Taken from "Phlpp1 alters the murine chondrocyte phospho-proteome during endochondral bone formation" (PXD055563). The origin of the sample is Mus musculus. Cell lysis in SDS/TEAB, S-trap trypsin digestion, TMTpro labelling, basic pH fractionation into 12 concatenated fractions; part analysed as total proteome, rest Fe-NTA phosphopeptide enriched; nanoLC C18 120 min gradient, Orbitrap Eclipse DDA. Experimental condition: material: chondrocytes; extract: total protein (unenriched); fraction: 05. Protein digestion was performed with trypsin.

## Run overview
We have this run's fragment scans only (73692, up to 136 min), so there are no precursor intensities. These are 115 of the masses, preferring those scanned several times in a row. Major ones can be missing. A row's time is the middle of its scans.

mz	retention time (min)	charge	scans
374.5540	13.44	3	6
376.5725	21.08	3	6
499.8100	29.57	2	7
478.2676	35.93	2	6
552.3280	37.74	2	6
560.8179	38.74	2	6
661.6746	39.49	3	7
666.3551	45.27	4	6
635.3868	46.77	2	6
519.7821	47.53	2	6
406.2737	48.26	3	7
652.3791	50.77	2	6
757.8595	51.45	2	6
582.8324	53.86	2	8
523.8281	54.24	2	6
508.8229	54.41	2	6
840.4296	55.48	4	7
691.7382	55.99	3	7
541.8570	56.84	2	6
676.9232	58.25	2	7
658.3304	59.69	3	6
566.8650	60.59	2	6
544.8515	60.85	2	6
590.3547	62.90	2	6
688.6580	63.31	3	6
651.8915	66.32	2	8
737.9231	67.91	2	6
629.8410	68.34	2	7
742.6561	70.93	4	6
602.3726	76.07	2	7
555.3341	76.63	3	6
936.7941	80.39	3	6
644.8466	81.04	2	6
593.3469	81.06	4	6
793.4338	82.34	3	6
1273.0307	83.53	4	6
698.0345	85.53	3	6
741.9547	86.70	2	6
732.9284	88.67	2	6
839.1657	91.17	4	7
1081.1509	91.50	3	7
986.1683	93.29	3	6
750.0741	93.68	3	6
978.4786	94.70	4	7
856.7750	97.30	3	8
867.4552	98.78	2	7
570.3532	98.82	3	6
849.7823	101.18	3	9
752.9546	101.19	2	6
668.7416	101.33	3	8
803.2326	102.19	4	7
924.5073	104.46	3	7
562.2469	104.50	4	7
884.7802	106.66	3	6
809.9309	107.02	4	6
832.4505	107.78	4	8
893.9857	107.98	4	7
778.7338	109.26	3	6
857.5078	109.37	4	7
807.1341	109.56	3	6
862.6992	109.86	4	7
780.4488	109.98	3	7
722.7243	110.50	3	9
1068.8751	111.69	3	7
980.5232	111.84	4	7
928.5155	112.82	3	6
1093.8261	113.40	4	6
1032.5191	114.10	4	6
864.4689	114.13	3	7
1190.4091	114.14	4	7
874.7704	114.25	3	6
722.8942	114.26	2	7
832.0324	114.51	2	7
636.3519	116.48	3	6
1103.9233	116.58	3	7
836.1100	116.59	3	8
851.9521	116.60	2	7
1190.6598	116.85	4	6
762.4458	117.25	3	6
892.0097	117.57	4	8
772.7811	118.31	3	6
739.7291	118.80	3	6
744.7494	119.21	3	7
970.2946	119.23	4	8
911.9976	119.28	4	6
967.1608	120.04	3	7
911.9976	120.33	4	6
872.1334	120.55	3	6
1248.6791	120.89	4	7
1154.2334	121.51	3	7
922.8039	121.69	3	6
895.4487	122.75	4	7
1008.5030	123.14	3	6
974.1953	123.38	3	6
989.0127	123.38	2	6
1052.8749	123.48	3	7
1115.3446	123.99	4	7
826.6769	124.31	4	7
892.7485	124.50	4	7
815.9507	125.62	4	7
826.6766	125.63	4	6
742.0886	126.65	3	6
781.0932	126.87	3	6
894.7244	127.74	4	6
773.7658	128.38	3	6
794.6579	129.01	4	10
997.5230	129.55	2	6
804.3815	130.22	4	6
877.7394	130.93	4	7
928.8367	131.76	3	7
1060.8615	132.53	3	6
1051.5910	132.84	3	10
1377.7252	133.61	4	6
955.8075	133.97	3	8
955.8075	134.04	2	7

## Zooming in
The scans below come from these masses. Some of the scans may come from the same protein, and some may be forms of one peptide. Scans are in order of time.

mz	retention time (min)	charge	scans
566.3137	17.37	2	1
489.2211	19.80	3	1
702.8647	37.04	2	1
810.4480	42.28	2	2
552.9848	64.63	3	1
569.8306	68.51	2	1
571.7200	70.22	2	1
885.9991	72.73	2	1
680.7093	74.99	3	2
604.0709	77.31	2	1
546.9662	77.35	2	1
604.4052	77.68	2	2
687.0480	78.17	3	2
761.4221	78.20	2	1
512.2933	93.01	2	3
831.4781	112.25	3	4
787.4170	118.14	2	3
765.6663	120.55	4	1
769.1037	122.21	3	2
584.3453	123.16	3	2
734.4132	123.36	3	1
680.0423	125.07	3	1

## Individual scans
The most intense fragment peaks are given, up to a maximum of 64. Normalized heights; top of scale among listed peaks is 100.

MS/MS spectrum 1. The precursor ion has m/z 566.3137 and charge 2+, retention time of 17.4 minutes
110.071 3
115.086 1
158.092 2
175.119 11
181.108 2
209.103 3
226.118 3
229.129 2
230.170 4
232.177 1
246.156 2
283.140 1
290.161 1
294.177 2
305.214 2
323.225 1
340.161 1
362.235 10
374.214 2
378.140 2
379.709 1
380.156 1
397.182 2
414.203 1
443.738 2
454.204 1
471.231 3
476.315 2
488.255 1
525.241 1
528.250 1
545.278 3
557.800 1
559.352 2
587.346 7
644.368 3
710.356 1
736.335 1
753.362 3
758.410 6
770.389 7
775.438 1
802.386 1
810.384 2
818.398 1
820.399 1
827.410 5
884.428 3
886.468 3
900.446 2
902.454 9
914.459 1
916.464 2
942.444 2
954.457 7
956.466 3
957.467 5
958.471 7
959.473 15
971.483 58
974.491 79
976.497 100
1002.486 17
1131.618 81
Fragment annotation: y(1)-NH3 158.092, y(1) 175.119, y(2)-NH3 229.129, y(2) 246.156, whole tag 305.214, b(1) 362.235, y(3) 374.214, y(4)-NH3 471.231, y(4) 488.255, y(5)-NH3 528.250, y(5) 545.278, p-NH3 2+ 557.800, a(3) 559.352, b(3) 587.346, b(4) 644.368, y(7)-NH3 753.362, b(5) 758.410, y(7) 770.389, b(6) 886.468, p 1131.618
Top hit: (+304.21)-GPQGNQAR 0.90
Source protein: Autophagy-related protein 2 homolog B (Atg2b, Q80XK6)

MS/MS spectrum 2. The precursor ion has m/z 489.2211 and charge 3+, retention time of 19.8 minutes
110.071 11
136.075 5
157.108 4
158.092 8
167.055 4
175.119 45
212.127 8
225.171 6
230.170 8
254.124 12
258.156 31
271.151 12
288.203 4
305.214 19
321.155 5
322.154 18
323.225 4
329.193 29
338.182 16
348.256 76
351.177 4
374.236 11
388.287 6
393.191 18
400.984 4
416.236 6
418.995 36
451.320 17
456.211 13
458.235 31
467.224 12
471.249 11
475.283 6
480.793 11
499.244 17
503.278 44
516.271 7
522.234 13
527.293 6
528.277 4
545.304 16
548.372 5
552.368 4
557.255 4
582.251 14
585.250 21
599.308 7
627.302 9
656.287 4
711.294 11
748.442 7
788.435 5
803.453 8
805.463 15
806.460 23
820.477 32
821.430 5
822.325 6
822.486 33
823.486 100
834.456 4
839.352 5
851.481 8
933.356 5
Fragment annotation: immonium Y 136.075, y(1)-H2O 157.108, y(1)-NH3 158.092, y(1) 175.119, b(2)-NH3 254.124, b(2) 271.151, y(2)-NH3 321.155, y(2) 338.182, b(3)-NH3 351.177, y(3) 467.224, a(4) 471.249, b(4) 499.244, y(4) 582.251, a(5) 599.308, b(5) 627.302, y(5) 711.294, y(6)-NH3 822.325, y(6) 839.352
Top hit: NRPMQQEDEYR 0.99
Source protein: Autophagy-related protein 2 homolog B (Atg2b, Q80XK6)

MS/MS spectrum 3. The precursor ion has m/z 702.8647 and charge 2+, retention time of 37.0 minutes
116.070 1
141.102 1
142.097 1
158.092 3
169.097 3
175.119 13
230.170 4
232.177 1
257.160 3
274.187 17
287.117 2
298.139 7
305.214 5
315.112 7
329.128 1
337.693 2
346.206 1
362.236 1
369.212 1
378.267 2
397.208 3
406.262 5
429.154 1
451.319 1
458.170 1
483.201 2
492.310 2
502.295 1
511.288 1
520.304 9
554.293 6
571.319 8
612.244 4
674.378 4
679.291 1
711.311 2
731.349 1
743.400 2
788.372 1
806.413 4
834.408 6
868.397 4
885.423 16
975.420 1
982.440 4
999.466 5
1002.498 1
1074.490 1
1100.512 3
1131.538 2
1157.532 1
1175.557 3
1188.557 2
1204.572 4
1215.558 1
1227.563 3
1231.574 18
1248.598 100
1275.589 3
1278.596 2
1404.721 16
Fragment annotation: y(1)-NH3 158.092, y(1) 175.119, y(2)-NH3 257.160, y(2) 274.187, internal-PAE 298.139, whole tag 305.214, internal-PGC(+57.02) 315.112, internal-C(+57.02)PA 329.128, a(1) 378.267, internal-PAEV 397.208, b(1) 406.262, internal-NPGC(+57.02) 429.154, internal-C(+57.02)PAE 458.170, internal-PGC(+57.02)PA 483.201, a(2) 492.310, b(2)-H2O 502.295, b(2) 520.304, y(5)-NH3 554.293, y(5) 571.319, internal-PGC(+57.02)PAE 612.244, b(4) 674.378, y(6) 731.349, y(7) 788.372, a(5) 806.413, b(5) 834.408, y(8)-NH3 868.397, y(8) 885.423, y(9)-NH3 982.440, y(9) 999.466, b(7) 1002.498, b(8) 1131.538, p 1404.721
Top hit: (+304.21)-TNPGC(+57.02)PAEVR 0.99
Source protein: RNA polymerase-associated protein CTR9 homolog (Ctr9, Q62018)

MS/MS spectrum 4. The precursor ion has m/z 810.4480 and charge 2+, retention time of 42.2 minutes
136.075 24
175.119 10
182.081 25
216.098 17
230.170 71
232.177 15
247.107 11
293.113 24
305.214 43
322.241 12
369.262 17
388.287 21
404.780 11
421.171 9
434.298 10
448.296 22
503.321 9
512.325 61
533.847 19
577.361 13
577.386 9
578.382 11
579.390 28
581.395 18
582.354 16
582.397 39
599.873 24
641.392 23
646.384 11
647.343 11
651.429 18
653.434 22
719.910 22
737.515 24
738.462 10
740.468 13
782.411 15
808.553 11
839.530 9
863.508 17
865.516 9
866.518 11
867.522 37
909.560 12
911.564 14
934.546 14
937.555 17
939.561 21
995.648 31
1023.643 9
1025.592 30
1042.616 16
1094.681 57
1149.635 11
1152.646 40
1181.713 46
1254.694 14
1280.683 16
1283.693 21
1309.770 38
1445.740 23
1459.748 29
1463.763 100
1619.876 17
Fragment annotation: immonium Y 136.075, y(1) 182.081, y(2)-H2O 293.113, whole tag 305.214, y(3)-H2O 421.171, b(4)-H2O 2+ 503.321, b(4) 2+ 512.325, b(6)-H2O 2+ 582.354, b(7)-H2O 2+ 646.384, b(8) 2+ 719.910, b(1) 737.515, b(2) 808.553, a(4) 995.648, b(4) 1023.643, b(5) 1094.681, b(6) 1181.713, b(7) 1309.770, p 1619.876
Top hit: (+304.21)-K(+304.21)ASQASQEY 0.99
Source protein: Histone H2AX (H2ax, P27661)

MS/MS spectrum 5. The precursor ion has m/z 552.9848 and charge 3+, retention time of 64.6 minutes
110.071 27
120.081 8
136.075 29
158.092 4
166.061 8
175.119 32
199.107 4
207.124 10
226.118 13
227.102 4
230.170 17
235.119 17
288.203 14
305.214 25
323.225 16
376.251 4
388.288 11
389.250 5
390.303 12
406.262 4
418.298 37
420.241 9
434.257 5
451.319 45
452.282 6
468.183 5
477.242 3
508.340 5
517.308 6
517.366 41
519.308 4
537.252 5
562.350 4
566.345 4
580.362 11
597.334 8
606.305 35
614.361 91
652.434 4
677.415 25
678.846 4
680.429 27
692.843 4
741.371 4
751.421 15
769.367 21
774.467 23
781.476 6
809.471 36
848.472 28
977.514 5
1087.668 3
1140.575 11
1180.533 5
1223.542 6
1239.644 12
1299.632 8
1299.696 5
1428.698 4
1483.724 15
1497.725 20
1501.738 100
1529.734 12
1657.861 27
Fragment annotation: immonium H 110.071, immonium Y 136.075, y(1)-NH3 158.092, y(1) 175.119, internal-EP-CO 199.107, internal-PH-CO 207.124, internal-PQ 226.118, internal-EP 227.102, internal-PH 235.119, whole tag 305.214, y(3) 389.250, a(1) 390.303, b(1) 418.298, y(4) 517.308, b(2) 517.366, y(5)-NH3 597.334, y(5) 614.361, a(3) 652.434, b(3) 680.429, y(6) 751.421, a(4) 781.476, b(4) 809.471, y(7) 848.472, y(8) 977.514, y(9) 1140.575, y(10) 1239.644
Top hit: (+304.21)-IVYEPHPQLTR 0.98
Source protein: Autophagy-related protein 2 homolog B (Atg2b, Q80XK6)

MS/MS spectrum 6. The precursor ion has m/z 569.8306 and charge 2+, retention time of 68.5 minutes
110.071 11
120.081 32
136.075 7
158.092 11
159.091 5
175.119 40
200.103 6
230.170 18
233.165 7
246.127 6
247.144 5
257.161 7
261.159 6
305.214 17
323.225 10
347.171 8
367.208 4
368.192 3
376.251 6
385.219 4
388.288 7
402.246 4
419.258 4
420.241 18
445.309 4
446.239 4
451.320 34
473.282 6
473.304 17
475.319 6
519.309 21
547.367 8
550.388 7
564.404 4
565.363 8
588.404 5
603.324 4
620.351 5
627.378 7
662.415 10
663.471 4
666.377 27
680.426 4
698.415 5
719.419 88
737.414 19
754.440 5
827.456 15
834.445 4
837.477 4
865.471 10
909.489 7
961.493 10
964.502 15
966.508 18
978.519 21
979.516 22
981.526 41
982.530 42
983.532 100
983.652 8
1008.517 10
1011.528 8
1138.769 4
Fragment annotation: immonium F 120.081, y(1)-NH3 158.092, y(1) 175.119, y(2)-NH3 257.161, whole tag 305.214, internal-FAQ 347.171, y(3)-NH3 385.219, y(3) 402.246, b(1) 420.241, internal-VFAQ 446.239, y(4) 473.282, b(2) 519.309, y(5)-NH3 603.324, y(5) 620.351, b(3) 666.377, y(6) 719.419, b(4) 737.414, a(5) 837.477, b(5) 865.471
Top hit: (+304.21)-DVFAQVR 0.99
Source protein: RNA polymerase-associated protein CTR9 homolog (Ctr9, Q62018)

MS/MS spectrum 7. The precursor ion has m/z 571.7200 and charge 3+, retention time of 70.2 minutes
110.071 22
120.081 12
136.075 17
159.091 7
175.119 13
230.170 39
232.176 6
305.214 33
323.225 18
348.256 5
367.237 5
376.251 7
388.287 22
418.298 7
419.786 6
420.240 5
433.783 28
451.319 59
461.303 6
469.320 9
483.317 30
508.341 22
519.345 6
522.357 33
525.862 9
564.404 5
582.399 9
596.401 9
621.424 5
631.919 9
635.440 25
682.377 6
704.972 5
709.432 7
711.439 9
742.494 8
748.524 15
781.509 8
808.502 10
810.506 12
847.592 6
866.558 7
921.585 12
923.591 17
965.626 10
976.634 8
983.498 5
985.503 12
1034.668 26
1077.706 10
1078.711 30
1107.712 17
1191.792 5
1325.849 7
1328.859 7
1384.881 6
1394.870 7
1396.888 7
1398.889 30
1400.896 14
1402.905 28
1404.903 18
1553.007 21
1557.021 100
Fragment annotation: whole tag 305.214, b(2) 2+ 433.783, y(1) 451.319, b(3) 2+ 483.317, y(2) 522.357, b(5) 2+ 596.401, b(6) 2+ 631.919, y(3) 635.440, y(4) 748.524, y(5) 847.592, b(2) 866.558, b(3) 965.626, y(6) 976.634, b(4) 1078.711, b(5) 1191.792
Top hit: (+304.21)-K(+304.21)EVIIAK(+304.21) 0.99
Source protein: RAC-beta serine/threonine-protein kinase (Akt2, Q60823) (or a close relative)

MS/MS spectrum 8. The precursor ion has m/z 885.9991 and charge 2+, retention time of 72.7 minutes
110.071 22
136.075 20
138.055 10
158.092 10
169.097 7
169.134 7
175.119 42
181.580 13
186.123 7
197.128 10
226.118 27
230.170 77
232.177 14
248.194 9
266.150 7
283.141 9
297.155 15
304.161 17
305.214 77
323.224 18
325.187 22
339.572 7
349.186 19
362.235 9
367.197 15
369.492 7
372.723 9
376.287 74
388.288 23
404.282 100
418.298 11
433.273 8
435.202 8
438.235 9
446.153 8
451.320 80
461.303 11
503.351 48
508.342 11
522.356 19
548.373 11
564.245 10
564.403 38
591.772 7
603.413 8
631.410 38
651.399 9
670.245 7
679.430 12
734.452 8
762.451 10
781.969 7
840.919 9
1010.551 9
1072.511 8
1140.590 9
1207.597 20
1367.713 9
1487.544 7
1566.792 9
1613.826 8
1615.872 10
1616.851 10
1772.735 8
Fragment annotation: whole tag 305.214, a(1) 376.287, b(1) 404.282, internal-SNED 446.153, y(1) 451.320, b(2) 503.351, y(2) 564.403, a(3) 603.413, b(3) 631.410, y(3) 679.430, a(4) 734.452, b(4) 762.451, y(7) 1140.590, b(8) 1207.597, y(9) 1367.713
Top hit: (+304.21)-VVQMSNEDIK(+304.21) 0.99
Source protein: Ephrin type-A receptor 2 (Epha2, Q03145)

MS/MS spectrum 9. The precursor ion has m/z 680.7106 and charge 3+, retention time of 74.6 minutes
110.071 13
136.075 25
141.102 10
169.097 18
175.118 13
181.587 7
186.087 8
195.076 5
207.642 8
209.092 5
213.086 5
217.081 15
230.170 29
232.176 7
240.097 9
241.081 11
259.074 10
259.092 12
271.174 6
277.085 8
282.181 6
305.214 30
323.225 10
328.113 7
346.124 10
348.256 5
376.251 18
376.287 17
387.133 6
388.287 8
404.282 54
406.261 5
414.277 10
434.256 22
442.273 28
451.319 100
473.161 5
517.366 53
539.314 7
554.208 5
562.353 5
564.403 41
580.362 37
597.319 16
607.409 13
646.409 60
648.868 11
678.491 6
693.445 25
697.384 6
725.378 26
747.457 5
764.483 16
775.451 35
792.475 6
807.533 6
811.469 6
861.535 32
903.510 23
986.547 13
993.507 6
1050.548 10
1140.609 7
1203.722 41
Fragment annotation: internal-PA-CO 141.102, internal-PA 169.097, internal-EE-H2O 241.081, internal-M(+15.99)E-H2O 259.074, internal-EE 259.092, internal-M(+15.99)E 277.085, internal-PAL 282.181, whole tag 305.214, a(1) 376.287, b(1) 404.282, y(1) 451.319, b(2) 517.366, y(2)-H2O 562.353, y(2) 580.362, b(3) 646.409, y(3) 693.445, y(4)-NH3 747.457, y(4) 764.483, b(4) 775.451, y(5) 861.535, b(5) 903.510, b(6)-CH4SO 986.547, b(6) 1050.548
Top hit: (+304.21)-VIEEQM(+15.99)EPALEK(+304.21) 0.99
Source protein: Leucine-rich PPR motif-containing protein, mitochondrial (Lrpprc, Q6PB66)

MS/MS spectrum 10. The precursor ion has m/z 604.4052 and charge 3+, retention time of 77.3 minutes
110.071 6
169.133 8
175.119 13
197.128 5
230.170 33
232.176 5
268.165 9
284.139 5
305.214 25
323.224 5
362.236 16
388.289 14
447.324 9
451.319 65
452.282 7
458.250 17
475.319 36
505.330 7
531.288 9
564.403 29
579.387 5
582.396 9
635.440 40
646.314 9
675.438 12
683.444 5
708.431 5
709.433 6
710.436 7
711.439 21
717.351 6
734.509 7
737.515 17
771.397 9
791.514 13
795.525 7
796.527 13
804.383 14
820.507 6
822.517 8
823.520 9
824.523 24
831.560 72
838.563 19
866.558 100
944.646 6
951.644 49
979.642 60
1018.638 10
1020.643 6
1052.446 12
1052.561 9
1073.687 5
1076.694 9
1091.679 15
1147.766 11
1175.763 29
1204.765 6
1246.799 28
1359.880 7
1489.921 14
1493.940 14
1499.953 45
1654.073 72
Fragment annotation: internal-PV-CO 169.133, internal-PV 197.128, internal-PVA 268.165, whole tag 305.214, y(1) 451.319, y(2) 564.403, y(3) 635.440, y(4) 734.509, b(1) 737.515, y(5) 831.560, a(2) 838.563, b(2) 866.558, y(6) 944.646, a(3) 951.644, b(3) 979.642, y(7) 1073.687, b(4) 1076.694, a(5) 1147.766, b(5) 1175.763, b(6) 1246.799, b(7) 1359.880
Top hit: (+304.21)-K(+304.21)EIPVAIK(+304.21) picked at isotope +1 0.99
Source protein: Ephrin type-A receptor 2 (Epha2, Q03145)

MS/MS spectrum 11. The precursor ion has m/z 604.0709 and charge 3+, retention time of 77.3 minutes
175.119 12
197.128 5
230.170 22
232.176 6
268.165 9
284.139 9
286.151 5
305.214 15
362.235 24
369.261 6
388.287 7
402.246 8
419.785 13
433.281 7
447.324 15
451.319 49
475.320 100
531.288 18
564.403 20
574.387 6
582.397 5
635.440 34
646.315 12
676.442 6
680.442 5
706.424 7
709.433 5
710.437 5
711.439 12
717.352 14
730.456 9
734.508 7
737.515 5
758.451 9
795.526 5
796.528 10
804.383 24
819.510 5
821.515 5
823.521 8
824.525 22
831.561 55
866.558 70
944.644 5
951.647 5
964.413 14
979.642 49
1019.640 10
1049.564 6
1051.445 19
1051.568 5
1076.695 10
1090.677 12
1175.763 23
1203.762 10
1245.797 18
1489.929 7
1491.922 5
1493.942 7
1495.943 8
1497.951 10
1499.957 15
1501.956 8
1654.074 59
Fragment annotation: internal-PVA 268.165, whole tag 305.214, b(1) 2+ 369.261, y(1) 451.319, y(2) 564.403, y(3) 635.440, b(7) 2+ 680.442, y(4) 734.508, b(1) 737.515, y(5) 831.561, b(2) 866.558, y(6) 944.644, a(3) 951.647, b(3) 979.642, b(4) 1076.695, b(5) 1175.763
Top hit: (+304.21)-K(+304.21)EIPVAIK(+304.21) 0.99
Source protein: Ephrin type-A receptor 2 (Epha2, Q03145)
Probably mixed in: (+304.21)-GLPWSC(+57.02)SADEVQR (3+), giving y(1) 175.119, y(3) 402.246, b(2) 475.320, y(4) 531.288, y(5) 646.315, y(6) 717.352, b(4) 758.451, y(7) 804.383, y(8) 964.413, y(9) 1051.445

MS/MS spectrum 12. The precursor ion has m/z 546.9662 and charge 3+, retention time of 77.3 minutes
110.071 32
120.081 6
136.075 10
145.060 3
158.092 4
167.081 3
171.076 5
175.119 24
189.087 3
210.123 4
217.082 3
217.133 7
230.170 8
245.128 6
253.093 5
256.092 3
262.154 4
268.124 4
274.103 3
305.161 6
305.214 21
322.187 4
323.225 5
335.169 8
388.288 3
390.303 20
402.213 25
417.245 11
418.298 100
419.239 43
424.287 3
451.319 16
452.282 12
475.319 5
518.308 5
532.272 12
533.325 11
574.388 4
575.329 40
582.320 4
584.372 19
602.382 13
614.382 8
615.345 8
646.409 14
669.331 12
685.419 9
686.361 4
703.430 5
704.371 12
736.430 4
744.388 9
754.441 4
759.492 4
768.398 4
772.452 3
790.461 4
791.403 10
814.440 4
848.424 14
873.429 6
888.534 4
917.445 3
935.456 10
Fragment annotation: immonium F 120.081, internal-SG 145.060, y(1)-NH3 158.092, internal-ST-H2O 171.076, y(1) 175.119, internal-ST 189.087, y(3) 2+ 210.123, internal-SE 217.082, internal-PF-CO 217.133, internal-PF 245.128, internal-GSE-H2O 256.092, internal-GSE 274.103, y(2)-NH3 305.161, whole tag 305.214, y(2) 322.187, a(1) 390.303, y(3)-NH3 402.213, b(1) 418.298, y(3) 419.239, y(4) 518.308, a(3) 574.388, y(5) 575.329, b(3)-H2O 584.372, b(3) 602.382, b(4)-H2O 685.419, y(6)-H2O 686.361, b(4) 703.430, y(6) 704.371, b(5)-H2O 772.452, b(5) 790.461, y(7) 791.403, y(8) 848.424, y(9)-H2O 917.445, y(9) 935.456
Top hit: (+304.21)-LPSTSGSEGVPFR picked at isotope +1 0.99
Source protein: Ephrin type-A receptor 2 (Epha2, Q03145)

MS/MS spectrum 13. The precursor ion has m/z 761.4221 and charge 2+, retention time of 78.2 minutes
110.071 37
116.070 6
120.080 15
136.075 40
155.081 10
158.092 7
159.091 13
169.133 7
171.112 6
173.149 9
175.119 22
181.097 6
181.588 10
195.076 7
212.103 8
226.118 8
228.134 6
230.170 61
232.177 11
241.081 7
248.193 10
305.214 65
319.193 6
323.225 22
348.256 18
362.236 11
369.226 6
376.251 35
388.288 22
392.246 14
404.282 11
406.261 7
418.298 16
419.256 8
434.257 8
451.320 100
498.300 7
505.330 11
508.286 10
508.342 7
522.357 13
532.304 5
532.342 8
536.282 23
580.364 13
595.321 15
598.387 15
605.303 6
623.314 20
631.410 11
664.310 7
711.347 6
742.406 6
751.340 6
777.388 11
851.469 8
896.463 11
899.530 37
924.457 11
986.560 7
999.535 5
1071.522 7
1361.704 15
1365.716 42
Fragment annotation: immonium F 120.080, whole tag 305.214, a(1) 348.256, b(1) 376.251, y(1) 451.320, a(2) 508.286, b(2) 536.282, a(3) 595.321, y(2) 598.387, b(3)-H2O 605.303, b(3) 623.314, b(5) 777.388, a(6) 896.463, y(5) 899.530, b(6) 924.457, y(6) 986.560, b(7) 1071.522
Top hit: (+304.21)-AC(+57.02)SPGFFK(+304.21) 0.99
Source protein: Ephrin type-A receptor 2 (Epha2, Q03145)

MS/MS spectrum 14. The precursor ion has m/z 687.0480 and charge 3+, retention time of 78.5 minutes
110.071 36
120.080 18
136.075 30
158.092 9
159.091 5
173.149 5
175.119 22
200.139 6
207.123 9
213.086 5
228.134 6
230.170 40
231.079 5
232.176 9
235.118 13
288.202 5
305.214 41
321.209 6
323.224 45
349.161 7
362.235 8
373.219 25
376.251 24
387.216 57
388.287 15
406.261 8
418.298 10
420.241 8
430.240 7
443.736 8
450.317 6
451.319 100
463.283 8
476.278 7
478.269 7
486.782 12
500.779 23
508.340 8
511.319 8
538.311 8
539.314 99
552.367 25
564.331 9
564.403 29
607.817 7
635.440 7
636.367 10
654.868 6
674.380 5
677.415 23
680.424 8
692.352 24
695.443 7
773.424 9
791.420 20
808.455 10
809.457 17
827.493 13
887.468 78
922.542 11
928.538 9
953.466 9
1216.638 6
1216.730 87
Fragment annotation: immonium H 110.071, immonium F 120.080, immonium Y 136.075, internal-NL-CO 200.139, internal-PH-CO 207.123, internal-NL 228.134, internal-PH 235.118, whole tag 305.214, internal-PHN 349.161, b(1) 376.251, b(4) 2+ 387.216, y(1) 451.319, b(6) 2+ 500.779, a(2) 511.319, b(2) 539.314, y(2) 552.367, b(8)-H2O 2+ 607.817, b(3) 636.367, y(3) 680.424, b(4) 773.424, y(4) 827.493, b(5) 887.468, y(5) 928.538
Top hit: (+304.21)-AYPHNLMTFQTK(+304.21) 0.99
Source protein: Translocating chain-associated membrane protein 1 (Tram1, Q91V04)
Probably mixed in: (+304.21)-GTTLMIK(+304.21) (2+), giving b(2) 463.283, b(3) 564.331, y(2) 564.403, b(4) 677.415, y(3) 695.443, b(5) 808.455

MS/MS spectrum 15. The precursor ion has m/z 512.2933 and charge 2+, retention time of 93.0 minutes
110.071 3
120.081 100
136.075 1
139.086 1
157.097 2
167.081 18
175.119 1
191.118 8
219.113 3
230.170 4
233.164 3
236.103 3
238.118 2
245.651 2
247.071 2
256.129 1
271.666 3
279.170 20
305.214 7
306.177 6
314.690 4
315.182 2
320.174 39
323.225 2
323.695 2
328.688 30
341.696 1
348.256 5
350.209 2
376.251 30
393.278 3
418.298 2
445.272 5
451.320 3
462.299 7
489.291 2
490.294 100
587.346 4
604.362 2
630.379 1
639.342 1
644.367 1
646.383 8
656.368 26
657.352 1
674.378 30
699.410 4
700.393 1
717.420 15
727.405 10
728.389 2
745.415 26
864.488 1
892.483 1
Fragment annotation: immonium F 120.081, internal-AF-CO 191.118, internal-AF 219.113, internal-PSA-H2O 238.118, internal-PSA 256.129, y(2) 279.170, whole tag 305.214, a(1) 348.256, y(3) 350.209, b(1) 376.251, a(2) 462.299, b(2) 490.294, b(3) 587.346, a(4) 646.383, b(4)-H2O 656.368, b(4)-NH3 657.352, b(4) 674.378, a(5) 717.420, b(5)-H2O 727.405, b(5)-NH3 728.389, b(5) 745.415, a(6) 864.488, b(6) 892.483
Top hit: (+304.21)-ANPSAFL 0.99
Source protein: Tetraspanin-13 (Tspan13, Q9D8C2) (or a close relative)

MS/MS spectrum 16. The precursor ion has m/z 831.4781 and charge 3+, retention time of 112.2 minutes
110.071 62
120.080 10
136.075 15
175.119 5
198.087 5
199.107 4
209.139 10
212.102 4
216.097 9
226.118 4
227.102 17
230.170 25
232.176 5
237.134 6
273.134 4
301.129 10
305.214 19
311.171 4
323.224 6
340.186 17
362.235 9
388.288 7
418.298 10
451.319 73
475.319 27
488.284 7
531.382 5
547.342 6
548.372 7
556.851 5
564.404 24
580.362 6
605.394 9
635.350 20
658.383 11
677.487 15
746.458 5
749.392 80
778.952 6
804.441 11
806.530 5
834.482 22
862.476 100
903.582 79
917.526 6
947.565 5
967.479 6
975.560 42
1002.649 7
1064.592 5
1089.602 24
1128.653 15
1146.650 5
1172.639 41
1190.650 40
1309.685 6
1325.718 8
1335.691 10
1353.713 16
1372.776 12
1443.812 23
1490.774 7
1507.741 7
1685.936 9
Fragment annotation: immonium H 110.071, immonium Y 136.075, internal-NT-H2O 198.087, internal-PE-CO 199.107, internal-HV-CO 209.139, internal-NT 216.097, internal-PE 227.102, internal-HV 237.134, internal-YH-CO 273.134, internal-YH 301.129, whole tag 305.214, internal-PEL 340.186, b(1) 362.235, y(1) 451.319, b(2) 475.319, y(2) 564.404, b(3) 635.350, y(3) 677.487, b(4) 749.392, y(4) 806.530, a(5) 834.482, b(5) 862.476, y(5) 903.582, a(6) 947.565, b(6) 975.560, y(6) 1002.649, b(7) 1089.602, b(8)-H2O 1172.639, b(8) 1190.650, a(9) 1325.718, b(9)-H2O 1335.691, b(9) 1353.713, b(10) 1490.774
Top hit: (+304.21)-GIC(+57.02)NLLNTYHVPELIK(+304.21) 0.99
Source protein: Leucine-rich PPR motif-containing protein, mitochondrial (Lrpprc, Q6PB66)

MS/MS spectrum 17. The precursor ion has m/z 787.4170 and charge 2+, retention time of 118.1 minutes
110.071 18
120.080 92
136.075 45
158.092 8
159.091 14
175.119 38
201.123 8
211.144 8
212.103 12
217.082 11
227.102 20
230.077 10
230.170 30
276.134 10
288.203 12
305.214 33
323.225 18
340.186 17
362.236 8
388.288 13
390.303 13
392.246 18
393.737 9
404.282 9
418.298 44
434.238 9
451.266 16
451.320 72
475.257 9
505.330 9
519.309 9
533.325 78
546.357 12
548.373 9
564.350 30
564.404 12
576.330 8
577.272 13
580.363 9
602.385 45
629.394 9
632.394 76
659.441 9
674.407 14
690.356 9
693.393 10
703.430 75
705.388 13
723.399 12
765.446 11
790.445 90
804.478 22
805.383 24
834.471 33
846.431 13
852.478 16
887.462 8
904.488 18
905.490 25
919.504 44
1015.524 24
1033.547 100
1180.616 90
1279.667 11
Fragment annotation: none made
Top hit: unassigned

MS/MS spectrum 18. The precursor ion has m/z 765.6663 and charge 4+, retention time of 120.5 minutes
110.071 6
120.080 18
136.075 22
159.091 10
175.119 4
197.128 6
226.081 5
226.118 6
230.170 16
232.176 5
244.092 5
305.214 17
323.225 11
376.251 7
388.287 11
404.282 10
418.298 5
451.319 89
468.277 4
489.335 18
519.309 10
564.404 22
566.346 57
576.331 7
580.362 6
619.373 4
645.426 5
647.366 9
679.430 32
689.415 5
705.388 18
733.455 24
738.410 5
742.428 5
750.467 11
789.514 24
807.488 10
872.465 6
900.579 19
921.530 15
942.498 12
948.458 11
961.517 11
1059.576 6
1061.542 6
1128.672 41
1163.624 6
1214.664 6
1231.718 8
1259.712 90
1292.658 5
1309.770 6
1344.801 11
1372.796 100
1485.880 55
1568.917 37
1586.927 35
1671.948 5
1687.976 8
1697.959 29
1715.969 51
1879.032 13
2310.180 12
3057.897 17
Fragment annotation: immonium Y 136.075, internal-EN-H2O 226.081, internal-EN 244.092, whole tag 305.214, y(1) 451.319, b(1) 468.277, y(2) 566.346, y(3) 679.430, y(4) 750.467, y(5) 807.488, b(2) 900.579, y(6) 921.530, b(12)-NH3 2+ 1061.542, b(4) 1128.672, a(5) 1231.718, b(5) 1259.712, a(6) 1344.801, b(6) 1372.796, b(7) 1485.880, b(8)-H2O 1568.917, b(8) 1586.927, a(9) 1687.976, b(9)-H2O 1697.959, b(9) 1715.969, b(10) 1879.032, b(14) 2310.180
Top hit: (+304.21)-YK(+304.21)PMMIITEYMENGALDK(+304.21) 0.99
Source protein: Ephrin type-A receptor 2 (Epha2, Q03145)

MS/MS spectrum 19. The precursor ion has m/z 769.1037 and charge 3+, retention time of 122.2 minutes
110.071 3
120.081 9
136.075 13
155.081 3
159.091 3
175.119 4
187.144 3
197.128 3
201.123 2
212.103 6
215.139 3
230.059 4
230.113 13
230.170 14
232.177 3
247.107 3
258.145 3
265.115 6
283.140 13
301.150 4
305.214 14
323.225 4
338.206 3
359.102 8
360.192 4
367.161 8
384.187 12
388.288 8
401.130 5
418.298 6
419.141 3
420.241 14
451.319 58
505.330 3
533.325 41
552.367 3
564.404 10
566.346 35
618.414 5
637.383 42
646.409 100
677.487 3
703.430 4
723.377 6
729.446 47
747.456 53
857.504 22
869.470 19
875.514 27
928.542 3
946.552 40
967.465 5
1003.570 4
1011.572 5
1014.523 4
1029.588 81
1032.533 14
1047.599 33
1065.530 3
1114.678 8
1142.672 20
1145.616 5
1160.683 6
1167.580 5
Fragment annotation: immonium Y 136.075, internal-IT-CO 187.144, internal-IT-H2O 197.128, internal-TQ-H2O 212.103, internal-IT 215.139, internal-TQ 230.113, internal-TQA-H2O 283.140, internal-TQA 301.150, whole tag 305.214, b(1) 420.241, y(1) 451.319, a(2) 505.330, b(2) 533.325, y(2) 566.346, a(3) 618.414, y(3) 637.383, b(3) 646.409, b(4)-H2O 729.446, b(4) 747.456, b(5)-H2O 857.504, y(5) 869.470, b(5) 875.514, b(6)-H2O 928.542, b(6) 946.552, y(6)-H2O 1014.523, b(7)-H2O 1029.588, y(6) 1032.533, b(7) 1047.599, b(8)-H2O 1142.672, y(7) 1145.616, b(8) 1160.683
Top hit: (+304.21)-DLITQATLLYTMADK(+304.21) 0.99
Source protein: RNA polymerase-associated protein CTR9 homolog (Ctr9, Q62018)

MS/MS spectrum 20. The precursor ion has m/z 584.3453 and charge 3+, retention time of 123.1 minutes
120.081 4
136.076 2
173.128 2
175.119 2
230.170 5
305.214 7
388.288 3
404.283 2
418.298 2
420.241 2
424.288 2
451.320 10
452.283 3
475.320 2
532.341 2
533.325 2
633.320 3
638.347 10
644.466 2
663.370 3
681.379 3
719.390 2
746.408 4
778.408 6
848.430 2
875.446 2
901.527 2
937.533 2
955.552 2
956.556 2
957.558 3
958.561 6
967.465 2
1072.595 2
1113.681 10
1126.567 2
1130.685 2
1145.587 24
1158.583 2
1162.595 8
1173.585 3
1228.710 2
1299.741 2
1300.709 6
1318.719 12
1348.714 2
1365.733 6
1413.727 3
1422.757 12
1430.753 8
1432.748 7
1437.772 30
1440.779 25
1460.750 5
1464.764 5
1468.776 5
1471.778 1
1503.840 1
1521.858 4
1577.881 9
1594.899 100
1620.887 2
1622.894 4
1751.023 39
Fragment annotation: immonium F 120.081, whole tag 305.214, a(1) 424.288, y(1) 451.320, b(1) 452.283, b(3) 638.347, y(5) 901.527, b(6) 937.533, y(7) 1113.681, y(8) 1228.710, y(9) 1299.741, b(9) 1300.709, p 1751.023
Top hit: (+304.21)-FADIVSILDK(+304.21) and a sodium ion in place of a proton (+21.982 Da), position not fixed by the fragments 0.40
Source protein: Ephrin type-A receptor 2 (Epha2, Q03145), if the peptide is right

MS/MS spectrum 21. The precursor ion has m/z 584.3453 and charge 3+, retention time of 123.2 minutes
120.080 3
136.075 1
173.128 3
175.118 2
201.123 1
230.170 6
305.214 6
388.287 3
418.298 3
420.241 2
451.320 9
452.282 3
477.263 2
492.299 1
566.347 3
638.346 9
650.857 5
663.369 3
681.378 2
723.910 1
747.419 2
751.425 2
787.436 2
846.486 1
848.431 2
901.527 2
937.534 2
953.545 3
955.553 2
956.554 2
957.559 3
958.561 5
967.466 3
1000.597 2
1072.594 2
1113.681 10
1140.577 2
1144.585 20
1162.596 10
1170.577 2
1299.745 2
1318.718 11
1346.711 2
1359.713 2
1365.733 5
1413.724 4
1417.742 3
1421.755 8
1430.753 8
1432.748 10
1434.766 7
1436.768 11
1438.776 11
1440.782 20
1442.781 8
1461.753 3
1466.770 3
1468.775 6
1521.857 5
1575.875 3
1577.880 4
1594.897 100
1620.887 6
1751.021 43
Fragment annotation: none made
Top hit: unidentified

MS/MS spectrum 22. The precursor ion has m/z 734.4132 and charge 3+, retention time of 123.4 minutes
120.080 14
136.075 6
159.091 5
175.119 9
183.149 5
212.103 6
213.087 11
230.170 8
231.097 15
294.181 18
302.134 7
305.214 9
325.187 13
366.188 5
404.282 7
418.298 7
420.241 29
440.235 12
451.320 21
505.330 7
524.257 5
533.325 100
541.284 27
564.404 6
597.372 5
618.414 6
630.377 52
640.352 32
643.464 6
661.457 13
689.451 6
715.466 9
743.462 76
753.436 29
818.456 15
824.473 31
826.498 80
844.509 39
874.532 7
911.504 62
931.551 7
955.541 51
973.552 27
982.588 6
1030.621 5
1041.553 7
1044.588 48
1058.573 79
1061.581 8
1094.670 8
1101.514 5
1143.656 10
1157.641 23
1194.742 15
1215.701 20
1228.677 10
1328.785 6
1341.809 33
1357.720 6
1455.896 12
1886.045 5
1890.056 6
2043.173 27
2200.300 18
Fragment annotation: immonium F 120.080, y(1) 175.119, internal-TE-H2O 213.087, internal-TE 231.097, internal-TEA 302.134, whole tag 305.214, y(3)-NH3 366.188, b(1) 420.241, y(4) 440.235, a(2) 505.330, y(5)-NH3 524.257, b(2) 533.325, y(5) 541.284, b(3) 630.377, y(6) 640.352, a(4) 715.466, b(4) 743.462, y(7) 753.436, y(8) 824.473, b(5)-H2O 826.498, b(5) 844.509, y(9) 911.504, b(6)-H2O 955.541, b(6) 973.552, y(10)-NH3 1041.553, b(7) 1044.588, y(10) 1058.573, b(8) 1143.656, y(11) 1157.641, y(12) 1228.677, y(13) 1357.720
Top hit: (+304.21)-DLPITEAVFSALVTGHAR 0.99
Source protein: Leucine-rich PPR motif-containing protein, mitochondrial (Lrpprc, Q6PB66)

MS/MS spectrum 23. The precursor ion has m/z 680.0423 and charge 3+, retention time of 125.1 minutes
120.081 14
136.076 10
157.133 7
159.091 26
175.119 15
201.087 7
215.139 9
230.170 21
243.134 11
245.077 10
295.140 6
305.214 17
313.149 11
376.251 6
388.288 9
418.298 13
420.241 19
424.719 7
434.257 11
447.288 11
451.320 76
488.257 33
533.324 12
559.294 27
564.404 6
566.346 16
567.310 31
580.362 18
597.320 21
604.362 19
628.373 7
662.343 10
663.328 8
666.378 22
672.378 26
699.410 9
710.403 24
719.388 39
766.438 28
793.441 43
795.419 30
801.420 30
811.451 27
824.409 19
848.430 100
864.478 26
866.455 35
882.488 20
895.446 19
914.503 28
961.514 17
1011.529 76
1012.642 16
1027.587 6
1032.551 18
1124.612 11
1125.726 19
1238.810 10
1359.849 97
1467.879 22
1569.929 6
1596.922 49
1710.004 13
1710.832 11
Fragment annotation: immonium Y 136.076, y(1) 175.119, whole tag 305.214, b(1) 434.257, y(5) 488.257, y(6) 559.294, b(2) 597.320, y(7) 672.378, b(3) 710.403, b(4)-H2O 793.441, y(8) 801.420, b(4) 811.451, b(5)-H2O 864.478, b(5) 882.488, y(9) 914.503, b(6) 1011.529, y(10) 1027.587, b(7) 1124.612
Top hit: (+304.21)-EYLTAEILELAGNAAR 0.99
Source protein: Histone H2AX (H2ax, P27661) (or a close relative)

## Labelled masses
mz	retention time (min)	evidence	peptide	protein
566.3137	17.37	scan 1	(+304.21)-GPQGNQAR	Atg2b
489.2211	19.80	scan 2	NRPMQQEDEYR	Atg2b
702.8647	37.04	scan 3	(+304.21)-TNPGC(+57.02)PAEVR	Ctr9
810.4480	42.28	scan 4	(+304.21)-K(+304.21)ASQASQEY	H2ax
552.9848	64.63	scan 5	(+304.21)-IVYEPHPQLTR	Atg2b
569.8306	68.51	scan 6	(+304.21)-DVFAQVR	Ctr9
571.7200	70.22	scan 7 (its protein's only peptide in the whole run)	(+304.21)-K(+304.21)EVIIAK(+304.21)	Akt2 (or a close relative) (rests on one peptide)
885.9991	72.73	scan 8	(+304.21)-VVQMSNEDIK(+304.21)	Epha2
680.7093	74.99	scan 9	(+304.21)-VIEEQM(+15.99)EPALEK(+304.21)	Lrpprc
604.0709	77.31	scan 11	(+304.21)-K(+304.21)EIPVAIK(+304.21)	Epha2
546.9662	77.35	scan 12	(+304.21)-LPSTSGSEGVPFR picked at isotope +1	Epha2
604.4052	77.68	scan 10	(+304.21)-K(+304.21)EIPVAIK(+304.21) picked at isotope +1	Epha2
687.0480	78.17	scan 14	(+304.21)-AYPHNLMTFQTK(+304.21)	Tram1
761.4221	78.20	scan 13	(+304.21)-AC(+57.02)SPGFFK(+304.21)	Epha2
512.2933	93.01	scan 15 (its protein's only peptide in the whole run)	(+304.21)-ANPSAFL	Tspan13 (or a close relative) (rests on one peptide)
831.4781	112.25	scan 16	(+304.21)-GIC(+57.02)NLLNTYHVPELIK(+304.21)	Lrpprc
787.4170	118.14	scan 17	unknown	-
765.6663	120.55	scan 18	(+304.21)-YK(+304.21)PMMIITEYMENGALDK(+304.21)	Epha2
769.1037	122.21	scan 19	(+304.21)-DLITQATLLYTMADK(+304.21)	Ctr9
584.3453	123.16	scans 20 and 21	(+304.21)-FADIVSILDK(+304.21) and a sodium ion in place of a proton (+21.982 Da), position not fixed by the fragments (only a guess)	Epha2, if the peptide is right
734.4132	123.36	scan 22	(+304.21)-DLPITEAVFSALVTGHAR	Lrpprc
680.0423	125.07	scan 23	(+304.21)-EYLTAEILELAGNAAR	H2ax (or a close relative)

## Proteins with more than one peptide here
- Scans 1, 2 and 5: 3 peptides of Autophagy-related protein 2 homolog B (Atg2b, Q80XK6). These scans cover residues 262-272, 355-365 and 655-662 of its 2075 residues.
- Scans 3, 6 and 19: 3 peptides of RNA polymerase-associated protein CTR9 homolog (Ctr9, Q62018). These scans cover residues 108-122, 192-201 and 668-674 of its 1173 residues.
- Scans 4 and 23: 2 peptides of Histone H2AX (H2ax, P27661). These scans cover residues 57-72 and 135-143 of its 143 residues. 1 of the peptides could also come from a close relative.
- Scans 8, 10, 11, 12, 13 and 18: 5 peptides of Ephrin type-A receptor 2 (Epha2, Q03145). These scans cover residues 276-283, 640-647, 686-703, 896-908 and 937-946 of its 977 residues. Scan 20 may belong here too.
- Scans 9, 16 and 22: 3 peptides of Leucine-rich PPR motif-containing protein, mitochondrial (Lrpprc, Q6PB66). These scans cover residues 226-243, 624-639 and 1223-1234 of its 1392 residues.